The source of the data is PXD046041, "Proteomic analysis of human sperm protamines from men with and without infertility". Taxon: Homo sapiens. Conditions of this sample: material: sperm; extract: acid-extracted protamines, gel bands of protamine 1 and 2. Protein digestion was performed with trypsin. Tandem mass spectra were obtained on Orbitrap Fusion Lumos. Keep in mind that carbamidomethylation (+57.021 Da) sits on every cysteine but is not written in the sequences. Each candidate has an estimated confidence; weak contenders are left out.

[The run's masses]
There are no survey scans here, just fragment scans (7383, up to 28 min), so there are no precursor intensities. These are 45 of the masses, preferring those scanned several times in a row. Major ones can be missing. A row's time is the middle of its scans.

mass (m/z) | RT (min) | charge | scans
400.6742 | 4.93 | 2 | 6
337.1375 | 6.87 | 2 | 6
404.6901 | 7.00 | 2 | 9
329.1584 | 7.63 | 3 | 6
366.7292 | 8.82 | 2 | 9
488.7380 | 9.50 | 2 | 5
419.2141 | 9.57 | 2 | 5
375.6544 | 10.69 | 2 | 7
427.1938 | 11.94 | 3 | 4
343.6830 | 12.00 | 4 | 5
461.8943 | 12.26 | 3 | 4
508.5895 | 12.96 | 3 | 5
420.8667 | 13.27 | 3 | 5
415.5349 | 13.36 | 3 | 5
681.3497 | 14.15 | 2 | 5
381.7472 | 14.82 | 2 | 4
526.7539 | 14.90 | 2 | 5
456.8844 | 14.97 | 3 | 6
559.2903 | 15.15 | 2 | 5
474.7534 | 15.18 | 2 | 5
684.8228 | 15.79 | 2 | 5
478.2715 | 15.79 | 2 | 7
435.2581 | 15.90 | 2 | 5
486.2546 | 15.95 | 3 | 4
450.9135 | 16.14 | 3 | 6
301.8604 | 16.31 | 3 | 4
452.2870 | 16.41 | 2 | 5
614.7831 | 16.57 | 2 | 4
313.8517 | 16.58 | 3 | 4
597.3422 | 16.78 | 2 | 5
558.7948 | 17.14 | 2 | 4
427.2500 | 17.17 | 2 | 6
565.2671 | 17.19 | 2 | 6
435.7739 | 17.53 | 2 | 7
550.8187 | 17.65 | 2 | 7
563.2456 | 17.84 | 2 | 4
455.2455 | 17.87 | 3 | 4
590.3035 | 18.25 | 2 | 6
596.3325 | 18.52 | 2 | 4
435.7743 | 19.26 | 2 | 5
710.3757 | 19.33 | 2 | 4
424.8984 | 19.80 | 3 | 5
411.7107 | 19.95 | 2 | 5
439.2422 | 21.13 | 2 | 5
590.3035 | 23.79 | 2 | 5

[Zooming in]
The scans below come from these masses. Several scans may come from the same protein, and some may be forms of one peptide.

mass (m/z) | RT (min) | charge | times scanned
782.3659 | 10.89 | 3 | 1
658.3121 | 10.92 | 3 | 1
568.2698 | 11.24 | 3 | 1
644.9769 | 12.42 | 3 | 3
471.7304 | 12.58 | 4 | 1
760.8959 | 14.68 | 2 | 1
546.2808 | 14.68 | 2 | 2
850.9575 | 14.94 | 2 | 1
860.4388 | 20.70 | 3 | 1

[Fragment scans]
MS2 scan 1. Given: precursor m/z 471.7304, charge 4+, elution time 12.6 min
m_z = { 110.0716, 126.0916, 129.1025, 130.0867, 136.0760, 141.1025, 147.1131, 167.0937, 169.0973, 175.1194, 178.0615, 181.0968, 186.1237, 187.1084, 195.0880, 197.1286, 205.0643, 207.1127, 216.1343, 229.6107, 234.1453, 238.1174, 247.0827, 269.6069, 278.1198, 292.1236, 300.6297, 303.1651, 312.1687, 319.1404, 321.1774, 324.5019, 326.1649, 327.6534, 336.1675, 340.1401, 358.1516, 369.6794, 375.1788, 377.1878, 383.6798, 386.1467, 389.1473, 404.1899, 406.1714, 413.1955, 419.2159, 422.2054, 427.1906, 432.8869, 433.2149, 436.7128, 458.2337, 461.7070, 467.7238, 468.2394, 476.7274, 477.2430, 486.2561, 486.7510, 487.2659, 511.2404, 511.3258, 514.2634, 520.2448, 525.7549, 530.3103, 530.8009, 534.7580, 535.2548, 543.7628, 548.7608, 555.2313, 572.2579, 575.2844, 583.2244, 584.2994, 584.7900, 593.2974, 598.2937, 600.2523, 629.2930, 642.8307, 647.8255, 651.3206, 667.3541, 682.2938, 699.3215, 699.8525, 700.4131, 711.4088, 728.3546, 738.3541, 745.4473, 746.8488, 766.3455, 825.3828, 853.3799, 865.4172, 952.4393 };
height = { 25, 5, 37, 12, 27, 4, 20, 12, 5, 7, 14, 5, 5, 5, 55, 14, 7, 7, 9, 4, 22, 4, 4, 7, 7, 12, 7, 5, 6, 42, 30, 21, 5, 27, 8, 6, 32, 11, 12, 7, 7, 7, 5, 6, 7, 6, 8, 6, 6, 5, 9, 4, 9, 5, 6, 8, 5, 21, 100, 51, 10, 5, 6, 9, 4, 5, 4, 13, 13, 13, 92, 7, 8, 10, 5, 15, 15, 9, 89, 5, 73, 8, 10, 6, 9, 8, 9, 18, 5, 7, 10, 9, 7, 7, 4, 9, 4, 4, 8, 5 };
Interpretation: GHYQNVVDVREEHSSK, confident, 99%
Protein: Semenogelin-2 (SEMG2, Q02383)
Identified fragments:
110.0716	imm H
129.1025	y1-H2O
130.0867	y1-NH3
136.0760	imm Y
147.1131	y1
167.0937	a2
195.0880	b2
216.1343	y2-H2O
234.1453	y2
300.6297	b5++
303.1651	y3-H2O
321.1774	y3
324.5019	y8+++
340.1401	b3-H2O
358.1516	b3
406.1714	int YQN
433.2149	b11+++
436.7128	y7++
458.2337	y4
477.2430	y8-H2O++
514.2634	int VREE
534.7580	y9-H2O++
535.2548	y9-NH3++
543.7628	y9++
572.2579	a5
583.2244	b5-NH3
593.2974	y10++
600.2523	b5
642.8307	y11++
682.2938	b6-NH3
699.3215	b6
699.8525	y12++

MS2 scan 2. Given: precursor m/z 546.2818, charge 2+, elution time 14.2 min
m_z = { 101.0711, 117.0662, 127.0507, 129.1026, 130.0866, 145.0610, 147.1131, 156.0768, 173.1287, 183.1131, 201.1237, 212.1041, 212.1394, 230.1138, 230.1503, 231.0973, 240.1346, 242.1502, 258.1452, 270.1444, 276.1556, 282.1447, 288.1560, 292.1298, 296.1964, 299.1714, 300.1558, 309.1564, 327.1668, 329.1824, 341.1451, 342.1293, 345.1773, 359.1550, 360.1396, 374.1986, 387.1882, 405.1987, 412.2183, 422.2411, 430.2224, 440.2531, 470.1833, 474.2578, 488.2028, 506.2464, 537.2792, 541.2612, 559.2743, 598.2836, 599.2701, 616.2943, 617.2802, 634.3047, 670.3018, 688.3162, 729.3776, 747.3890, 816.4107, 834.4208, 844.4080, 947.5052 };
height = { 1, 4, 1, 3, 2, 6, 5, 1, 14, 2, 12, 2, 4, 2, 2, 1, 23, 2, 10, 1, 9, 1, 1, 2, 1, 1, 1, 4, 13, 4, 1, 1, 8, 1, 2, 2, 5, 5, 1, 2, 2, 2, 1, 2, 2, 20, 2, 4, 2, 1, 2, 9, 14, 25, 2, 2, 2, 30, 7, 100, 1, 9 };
Interpretation: GSISIQTEEK, confident, 99%
Protein: Semenogelin-2 (SEMG2, Q02383)
Identified fragments:
101.0711	imm Q
117.0662	a2
127.0507	b2-H2O
129.1026	y1-H2O
130.0866	y1-NH3
145.0610	b2
147.1131	y1
173.1287	int SI-CO
183.1131	int SI-H2O
201.1237	int SI
212.1041	int QT-H2O
230.1138	int QT
230.1503	a3
231.0973	int TE
240.1346	b3-H2O
242.1502	int IQ
258.1452	b3
270.1444	int SIS-H2O
276.1556	y2
288.1560	int SIS
327.1668	b4-H2O
329.1824	int SIQ
341.1451	int QTE-H2O
342.1293	int TEE-H2O
345.1773	b4
359.1550	int QTE
360.1396	int TEE
374.1986	y6++
387.1882	y3-H2O
405.1987	y3
440.2531	b5-H2O
474.2578	y8++
488.2028	int QTEE
506.2464	y4
537.2792	precursor-H2O++
616.2943	y5-H2O
617.2802	y5-NH3
634.3047	y5
729.3776	y6-H2O
747.3890	y6
816.4107	b8
834.4208	y7
947.5052	y8

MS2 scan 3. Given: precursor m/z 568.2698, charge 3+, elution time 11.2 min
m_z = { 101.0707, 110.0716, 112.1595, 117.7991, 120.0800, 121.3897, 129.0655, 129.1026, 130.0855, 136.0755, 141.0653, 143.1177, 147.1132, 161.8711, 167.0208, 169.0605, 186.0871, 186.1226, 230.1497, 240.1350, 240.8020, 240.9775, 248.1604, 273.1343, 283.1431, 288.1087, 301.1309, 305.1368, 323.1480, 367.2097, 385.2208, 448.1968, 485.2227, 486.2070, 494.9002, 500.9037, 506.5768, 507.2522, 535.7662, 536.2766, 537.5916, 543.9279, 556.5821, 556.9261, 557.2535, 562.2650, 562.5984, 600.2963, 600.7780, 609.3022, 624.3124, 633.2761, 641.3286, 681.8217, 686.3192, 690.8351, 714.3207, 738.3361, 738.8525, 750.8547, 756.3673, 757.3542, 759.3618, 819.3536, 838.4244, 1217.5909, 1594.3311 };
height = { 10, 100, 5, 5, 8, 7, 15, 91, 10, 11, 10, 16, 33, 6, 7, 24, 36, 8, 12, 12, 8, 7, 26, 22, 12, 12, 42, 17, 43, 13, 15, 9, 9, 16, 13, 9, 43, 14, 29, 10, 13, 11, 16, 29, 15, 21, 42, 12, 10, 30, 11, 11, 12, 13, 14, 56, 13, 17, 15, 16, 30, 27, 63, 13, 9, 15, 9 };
Interpretation: GQHYFGQ(+0.98)KDQQHTK, fairly confident, 95%
Protein: Semenogelin-2 (SEMG2, Q02383)
Identified fragments:
101.0707	imm Q
110.0716	imm H
120.0800	imm F
129.1026	y1-H2O
130.0855	y1-NH3
136.0755	imm Y
147.1132	y1
169.0605	b2-NH3
186.0871	b2
230.1497	y2-H2O
248.1604	y2
273.1343	int HY-CO
301.1309	int HY
305.1368	b3-H2O
323.1480	b3
367.2097	y3-H2O
385.2208	y3
448.1968	int HYF
486.2070	b4
506.5768	y12+++
507.2522	y8++
535.7662	y9++
562.2650	precursor-H2O+++
562.5984	precursor-NH3+++
600.2963	y10-H2O++
600.7780	y10-NH3++
609.3022	y10++
624.3124	y5-NH3
633.2761	b5
641.3286	y5
681.8217	y11-H2O++
690.8351	y11++
750.8547	y12-NH3++
756.3673	y6
759.3618	y12++
819.3536	b7
1217.5909	y10

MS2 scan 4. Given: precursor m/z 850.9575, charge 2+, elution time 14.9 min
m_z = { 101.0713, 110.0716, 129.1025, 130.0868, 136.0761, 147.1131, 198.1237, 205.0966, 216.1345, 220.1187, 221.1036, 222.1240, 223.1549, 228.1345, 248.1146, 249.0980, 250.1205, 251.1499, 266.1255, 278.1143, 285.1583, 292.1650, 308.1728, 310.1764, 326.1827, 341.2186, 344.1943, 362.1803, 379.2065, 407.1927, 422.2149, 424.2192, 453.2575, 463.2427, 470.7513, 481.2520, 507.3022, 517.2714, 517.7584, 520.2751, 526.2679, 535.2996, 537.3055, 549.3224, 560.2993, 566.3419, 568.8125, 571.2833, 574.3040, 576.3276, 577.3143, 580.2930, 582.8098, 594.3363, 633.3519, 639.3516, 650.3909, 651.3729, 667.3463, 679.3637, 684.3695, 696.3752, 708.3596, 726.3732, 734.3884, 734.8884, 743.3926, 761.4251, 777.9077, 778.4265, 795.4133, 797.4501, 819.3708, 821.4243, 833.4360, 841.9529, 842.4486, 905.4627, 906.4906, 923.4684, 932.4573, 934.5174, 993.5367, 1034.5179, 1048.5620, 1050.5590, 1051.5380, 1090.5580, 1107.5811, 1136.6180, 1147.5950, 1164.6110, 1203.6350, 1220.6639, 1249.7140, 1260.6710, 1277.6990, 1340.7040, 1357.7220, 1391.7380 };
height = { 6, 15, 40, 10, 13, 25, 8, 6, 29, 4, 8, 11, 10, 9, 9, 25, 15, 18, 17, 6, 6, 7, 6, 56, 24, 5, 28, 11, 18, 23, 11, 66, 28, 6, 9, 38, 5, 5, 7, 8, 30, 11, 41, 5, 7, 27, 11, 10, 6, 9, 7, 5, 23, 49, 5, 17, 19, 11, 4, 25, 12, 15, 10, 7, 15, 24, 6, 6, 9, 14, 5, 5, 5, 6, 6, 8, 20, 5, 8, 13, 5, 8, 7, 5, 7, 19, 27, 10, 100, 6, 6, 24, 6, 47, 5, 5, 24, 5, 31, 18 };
Interpretation: SKQHLGGSQQLLNYK, confident, 99%
Protein: Semenogelin-2 (SEMG2, Q02383)
Identified fragments:
101.0713	imm Q
110.0716	imm H
129.1025	y1-H2O
130.0868	y1-NH3
136.0761	imm Y
147.1131	y1
198.1237	b2-H2O
216.1345	b2
223.1549	int HL-CO
228.1345	int LN
250.1205	int NY-CO
251.1499	int HL
266.1255	int QH
278.1143	int NY
292.1650	y2-H2O
308.1728	int HLG
310.1764	y2
326.1827	b3-H2O
341.2186	int LLN
344.1943	b3
379.2065	int QHL
407.1927	y3-NH3
424.2192	y3
453.2575	a4
463.2427	b4-H2O
481.2520	b4
507.3022	int KQHL
517.7584	b10-NH3++
520.2751	y4-NH3
526.2679	b10++
537.3055	y4
566.3419	a5
576.3276	b5-H2O
577.3143	b5-NH3
582.8098	b11++
594.3363	b5
633.3519	b6-H2O
639.3516	b12++
650.3909	y5
679.3637	y12++
696.3752	b13++
734.3884	y13-H2O++
734.8884	y13-NH3++
743.3926	y13++
761.4251	y6-NH3
777.9077	b14++
795.4133	b8
841.9529	precursor-H2O++
842.4486	precursor-NH3++
905.4627	b9-H2O
923.4684	b9
993.5367	y8
1050.5590	y9
1051.5380	b10
1090.5580	y10-NH3
1107.5811	y10
1136.6180	a11
1147.5950	b11-NH3
1164.6110	b11
1203.6350	y11-NH3
1220.6639	y11
1260.6710	b12-NH3
1277.6990	b12
1340.7040	y12-NH3
1357.7220	y12
1391.7380	b13

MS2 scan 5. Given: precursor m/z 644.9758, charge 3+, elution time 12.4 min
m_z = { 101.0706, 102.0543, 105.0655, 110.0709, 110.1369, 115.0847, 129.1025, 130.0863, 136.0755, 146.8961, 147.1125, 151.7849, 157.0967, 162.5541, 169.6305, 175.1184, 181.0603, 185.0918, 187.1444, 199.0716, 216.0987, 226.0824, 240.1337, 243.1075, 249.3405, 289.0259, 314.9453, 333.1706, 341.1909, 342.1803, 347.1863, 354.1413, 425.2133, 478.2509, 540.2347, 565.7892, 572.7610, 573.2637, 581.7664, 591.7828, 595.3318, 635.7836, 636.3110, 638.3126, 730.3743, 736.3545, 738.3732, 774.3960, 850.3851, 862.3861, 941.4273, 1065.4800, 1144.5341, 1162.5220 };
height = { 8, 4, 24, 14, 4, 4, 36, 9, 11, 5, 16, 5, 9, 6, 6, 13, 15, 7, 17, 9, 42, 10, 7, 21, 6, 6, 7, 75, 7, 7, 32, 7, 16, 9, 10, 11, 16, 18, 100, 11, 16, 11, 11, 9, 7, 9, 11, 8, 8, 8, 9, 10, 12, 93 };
Interpretation: SQNQVTIPSQDQEHGHK, confident, 99%
Protein: Semenogelin-2 (SEMG2, Q02383)
Identified fragments:
101.0706	imm Q
102.0543	imm E
110.0709	imm H
129.1025	y1-H2O
130.0863	y1-NH3
147.1125	y1
157.0967	int PS-CO
185.0918	int PS
199.0716	b2-NH3
216.0987	b2
243.1075	int QN
341.1909	y3
342.1803	int NQV
478.2509	y4
540.2347	b5-NH3
572.7610	y10-H2O++
573.2637	y10-H2O++ iso1
581.7664	y10++
638.3126	y11++
738.3732	y13++
850.3851	y7
1065.4800	y9
1144.5341	y10-H2O
1162.5220	y10

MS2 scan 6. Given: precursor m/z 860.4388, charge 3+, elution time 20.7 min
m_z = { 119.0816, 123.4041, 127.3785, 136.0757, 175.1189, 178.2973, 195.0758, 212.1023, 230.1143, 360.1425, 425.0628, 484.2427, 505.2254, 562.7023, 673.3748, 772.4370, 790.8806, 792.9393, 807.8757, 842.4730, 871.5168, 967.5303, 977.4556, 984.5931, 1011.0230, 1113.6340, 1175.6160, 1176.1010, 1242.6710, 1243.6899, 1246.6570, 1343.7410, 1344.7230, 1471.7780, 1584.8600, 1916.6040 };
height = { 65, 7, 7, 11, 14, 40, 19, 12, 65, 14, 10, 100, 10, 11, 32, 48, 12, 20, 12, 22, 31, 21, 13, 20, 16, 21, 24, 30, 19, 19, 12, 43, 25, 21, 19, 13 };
Interpretation: TQGGSQSSYVLQTEELVVNKQQR, confident, 99%
Protein: Semenogelin-2 (SEMG2, Q02383)
Identified fragments:
136.0757	imm Y
175.1189	y1
212.1023	b2-H2O
230.1143	b2
360.1425	int TEE
673.3748	y5
772.4370	y6
792.9393	y13++
842.4730	y14++
871.5168	y7
967.5303	y16++
984.5931	y8
1011.0230	y17++
1113.6340	y9
1175.6160	y21++
1242.6710	y10
1343.7410	y11
1471.7780	y12
1584.8600	y13

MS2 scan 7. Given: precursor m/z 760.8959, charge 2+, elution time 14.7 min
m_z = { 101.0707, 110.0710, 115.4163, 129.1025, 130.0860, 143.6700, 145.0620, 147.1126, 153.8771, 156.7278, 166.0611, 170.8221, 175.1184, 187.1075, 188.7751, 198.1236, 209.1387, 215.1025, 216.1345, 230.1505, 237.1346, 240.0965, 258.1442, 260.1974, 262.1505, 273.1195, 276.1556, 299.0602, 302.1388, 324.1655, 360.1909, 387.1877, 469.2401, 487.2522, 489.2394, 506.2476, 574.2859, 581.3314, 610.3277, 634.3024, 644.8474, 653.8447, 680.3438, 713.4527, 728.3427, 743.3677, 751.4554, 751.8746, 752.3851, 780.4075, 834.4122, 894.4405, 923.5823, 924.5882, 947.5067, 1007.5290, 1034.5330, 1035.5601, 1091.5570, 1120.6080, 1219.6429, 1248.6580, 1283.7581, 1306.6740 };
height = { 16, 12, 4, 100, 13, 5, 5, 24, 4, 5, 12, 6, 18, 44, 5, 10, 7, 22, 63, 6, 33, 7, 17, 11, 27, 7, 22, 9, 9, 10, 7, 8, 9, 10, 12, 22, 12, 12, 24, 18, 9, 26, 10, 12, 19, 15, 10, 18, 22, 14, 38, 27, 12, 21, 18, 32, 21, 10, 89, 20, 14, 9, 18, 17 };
Compared with scan 2, this peptide measures about 429.23 Da heavier. The peaks in common include that scan's y1, y2, y4, y5, y7 and y8. Shifted by that mass: that scan's b2 to 574.2859 (b6 here).
Interpretation: DVSKGSISIQTEEK, confident, 99%
Protein: Semenogelin-2 (SEMG2, Q02383)
Identified fragments:
101.0707	imm Q
129.1025	y1-H2O
130.0860	y1-NH3
145.0620	int GS
147.1126	y1
187.1075	a2
198.1236	int SK-H2O
215.1025	b2
216.1345	int SK
258.1442	y2-H2O
276.1556	y2
302.1388	b3
387.1877	y3-H2O
469.2401	b5-H2O
487.2522	b5
506.2476	y4
574.2859	b6
610.3277	y11++
634.3024	y5
644.8474	y12-H2O++
653.8447	y12++
751.8746	precursor-H2O++
752.3851	precursor-NH3++
834.4122	y7
947.5067	y8
1034.5330	y9
1091.5570	y10
1219.6429	y11
1306.6740	y12

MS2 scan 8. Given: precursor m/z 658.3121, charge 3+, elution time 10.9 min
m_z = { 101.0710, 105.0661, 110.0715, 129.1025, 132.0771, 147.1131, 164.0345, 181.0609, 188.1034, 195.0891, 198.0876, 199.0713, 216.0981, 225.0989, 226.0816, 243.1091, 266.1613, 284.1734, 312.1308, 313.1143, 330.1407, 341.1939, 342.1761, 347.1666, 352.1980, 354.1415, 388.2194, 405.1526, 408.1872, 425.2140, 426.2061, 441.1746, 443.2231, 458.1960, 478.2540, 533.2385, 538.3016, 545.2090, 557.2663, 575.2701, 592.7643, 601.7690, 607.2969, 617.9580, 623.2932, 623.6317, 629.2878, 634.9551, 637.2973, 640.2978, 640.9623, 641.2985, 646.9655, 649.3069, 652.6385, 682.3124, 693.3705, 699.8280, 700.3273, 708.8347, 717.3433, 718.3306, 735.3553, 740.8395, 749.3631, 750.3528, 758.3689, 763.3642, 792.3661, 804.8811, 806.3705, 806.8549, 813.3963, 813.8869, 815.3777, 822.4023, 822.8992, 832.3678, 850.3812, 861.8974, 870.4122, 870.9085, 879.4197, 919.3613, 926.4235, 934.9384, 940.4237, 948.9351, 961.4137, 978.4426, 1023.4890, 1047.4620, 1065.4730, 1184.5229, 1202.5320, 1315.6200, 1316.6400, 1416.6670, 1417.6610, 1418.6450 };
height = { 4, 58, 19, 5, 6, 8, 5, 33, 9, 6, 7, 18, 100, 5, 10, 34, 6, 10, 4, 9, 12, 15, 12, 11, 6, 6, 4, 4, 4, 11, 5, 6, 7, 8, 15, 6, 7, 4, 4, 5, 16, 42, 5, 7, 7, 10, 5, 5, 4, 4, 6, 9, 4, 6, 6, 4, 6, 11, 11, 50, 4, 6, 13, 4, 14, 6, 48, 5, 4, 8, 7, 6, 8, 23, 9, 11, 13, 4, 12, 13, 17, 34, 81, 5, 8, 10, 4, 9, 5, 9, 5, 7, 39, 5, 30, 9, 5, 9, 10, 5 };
Interpretation: SQNQVTIHSQDQEHGHK, confident, 99%
Protein: Semenogelin-2 (SEMG2, Q02383)
Identified fragments:
101.0710	imm Q
110.0715	imm H
129.1025	y1-H2O
147.1131	y1
188.1034	a2
195.0891	int HG
198.0876	b2-H2O
199.0713	b2-NH3
216.0981	b2
225.0989	int HS
243.1091	int QN
266.1613	y2-H2O
284.1734	y2
312.1308	b3-H2O
313.1143	b3-NH3
330.1407	b3
341.1939	y3
342.1761	int NQV
352.1980	int TIH
441.1746	b4-NH3
443.2231	int NQVT
458.1960	b4
478.2540	y4
533.2385	y9++
557.2663	b5
592.7643	y10-H2O++
601.7690	y10++
607.2969	y5
649.3069	y11-H2O++
652.6385	precursor-NH3+++
699.8280	y12-H2O++
700.3273	y12-NH3++
708.8347	y12++
717.3433	y6-H2O
718.3306	y6-NH3
735.3553	y6
749.3631	y13-H2O++
758.3689	y13++
813.3963	y14-H2O++
813.8869	y14-NH3++
822.4023	y14++
822.8992	y14++ iso1
832.3678	y7-H2O
850.3812	y7
870.4122	y15-H2O++
870.9085	y15-NH3++
879.4197	y15++
934.9384	y16-NH3++
961.4137	y8-NH3
978.4426	y8
1047.4620	y9-H2O
1065.4730	y9
1184.5229	y10-H2O
1202.5320	y10
1315.6200	y11
1416.6670	y12
1417.6610	y12 iso1

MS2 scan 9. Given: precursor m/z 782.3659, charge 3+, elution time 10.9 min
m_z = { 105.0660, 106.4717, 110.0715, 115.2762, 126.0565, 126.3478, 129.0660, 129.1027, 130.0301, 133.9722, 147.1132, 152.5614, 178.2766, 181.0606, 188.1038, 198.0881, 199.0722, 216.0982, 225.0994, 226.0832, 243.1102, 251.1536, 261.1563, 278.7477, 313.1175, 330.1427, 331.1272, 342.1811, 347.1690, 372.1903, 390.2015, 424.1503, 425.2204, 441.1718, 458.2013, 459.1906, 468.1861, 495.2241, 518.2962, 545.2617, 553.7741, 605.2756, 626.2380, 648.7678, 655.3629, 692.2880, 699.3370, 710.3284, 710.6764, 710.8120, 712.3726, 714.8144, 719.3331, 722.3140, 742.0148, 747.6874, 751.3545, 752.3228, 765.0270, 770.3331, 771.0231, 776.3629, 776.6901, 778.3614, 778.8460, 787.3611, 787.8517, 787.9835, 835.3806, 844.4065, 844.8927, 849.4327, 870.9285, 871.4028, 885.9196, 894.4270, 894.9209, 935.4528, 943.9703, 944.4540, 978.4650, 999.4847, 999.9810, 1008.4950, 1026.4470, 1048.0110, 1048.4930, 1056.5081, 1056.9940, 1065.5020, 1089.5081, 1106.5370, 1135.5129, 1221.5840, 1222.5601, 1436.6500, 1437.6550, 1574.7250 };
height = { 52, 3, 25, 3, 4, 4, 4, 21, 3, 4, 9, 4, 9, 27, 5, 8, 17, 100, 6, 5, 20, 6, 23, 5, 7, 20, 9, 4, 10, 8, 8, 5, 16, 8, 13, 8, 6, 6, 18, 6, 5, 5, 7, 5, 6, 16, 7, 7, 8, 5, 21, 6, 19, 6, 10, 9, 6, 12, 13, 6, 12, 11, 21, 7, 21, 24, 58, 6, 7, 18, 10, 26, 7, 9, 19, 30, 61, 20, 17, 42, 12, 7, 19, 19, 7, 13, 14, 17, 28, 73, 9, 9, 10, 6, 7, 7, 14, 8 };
Against scan 8, the neutral mass is about 372.16 Da heavier. Shared peaks include that scan's b2, b3, b4 and y1. Shifted by that mass, divided by the ion's charge: scan 8's y9 to 1437.6550 (y12 here), y9++ to 719.3331 (y12++ here), y10 to 1574.7250 (y13 here), y10++ to 787.8517 (y13++ here), y12++ to 894.9209 (y15++ here).
Interpretation: SQNQVTIHSQ(+0.98)DQEHGHKENK, fairly confident, 90%
Protein: Semenogelin-2 (SEMG2, Q02383)
Identified fragments:
110.0715	imm H
129.1027	y1-H2O
147.1132	y1
188.1038	a2
198.0881	b2-H2O
199.0722	b2-NH3
216.0982	b2
225.0994	int HS
243.1102	int QN
251.1536	int IH
261.1563	y2
313.1175	b3-NH3
330.1427	b3
342.1811	int NQV
372.1903	y3-H2O
390.2015	y3
425.2204	y7++
441.1718	b4-NH3
458.2013	b4
518.2962	y4
545.2617	y9-NH3++
553.7741	y9++
655.3629	y5
710.3284	y12-H2O++
710.6764	y18+++
710.8120	y12-NH3++
712.3726	y6
719.3331	y12++
776.3629	precursor-H2O+++
776.6901	precursor-NH3+++
778.8460	y13-H2O++
787.8517	y13++
835.3806	y14-H2O++
844.4065	y14++
849.4327	y7
885.9196	y15-H2O++
894.9209	y15++
935.4528	y16-H2O++
944.4540	y16++
978.4650	y8
999.4847	y17-H2O++
999.9810	y17-NH3++
1008.4950	y17++
1056.5081	y18-H2O++
1056.9940	y18-NH3++
1065.5020	y18++
1089.5081	y9-NH3
1106.5370	y9
1221.5840	y10
1437.6550	y12
1574.7250	y13

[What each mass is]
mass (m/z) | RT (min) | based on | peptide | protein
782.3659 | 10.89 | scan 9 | SQNQVTIHSQ(+0.98)DQEHGHKENK | SEMG2
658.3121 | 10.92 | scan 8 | SQNQVTIHSQDQEHGHK | SEMG2
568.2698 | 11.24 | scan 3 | GQHYFGQ(+0.98)KDQQHTK | SEMG2
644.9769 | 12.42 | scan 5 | SQNQVTIPSQDQEHGHK | SEMG2
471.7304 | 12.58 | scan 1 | GHYQNVVDVREEHSSK | SEMG2
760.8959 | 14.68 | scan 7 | DVSKGSISIQTEEK | SEMG2
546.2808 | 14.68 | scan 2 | GSISIQTEEK | SEMG2
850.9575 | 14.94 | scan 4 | SKQHLGGSQQLLNYK | SEMG2
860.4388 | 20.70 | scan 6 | TQGGSQSSYVLQTEELVVNKQQR | SEMG2

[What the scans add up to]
- Scans 1, 2, 3, 4, 5, 6, 7, 8 and 9: 9 peptides of Semenogelin-2 (SEMG2, Q02383). These scans cover residues 45-58, 96-110, 186-208, 218-233, 308-321, 326-345 and 446-462 of its 582 residues.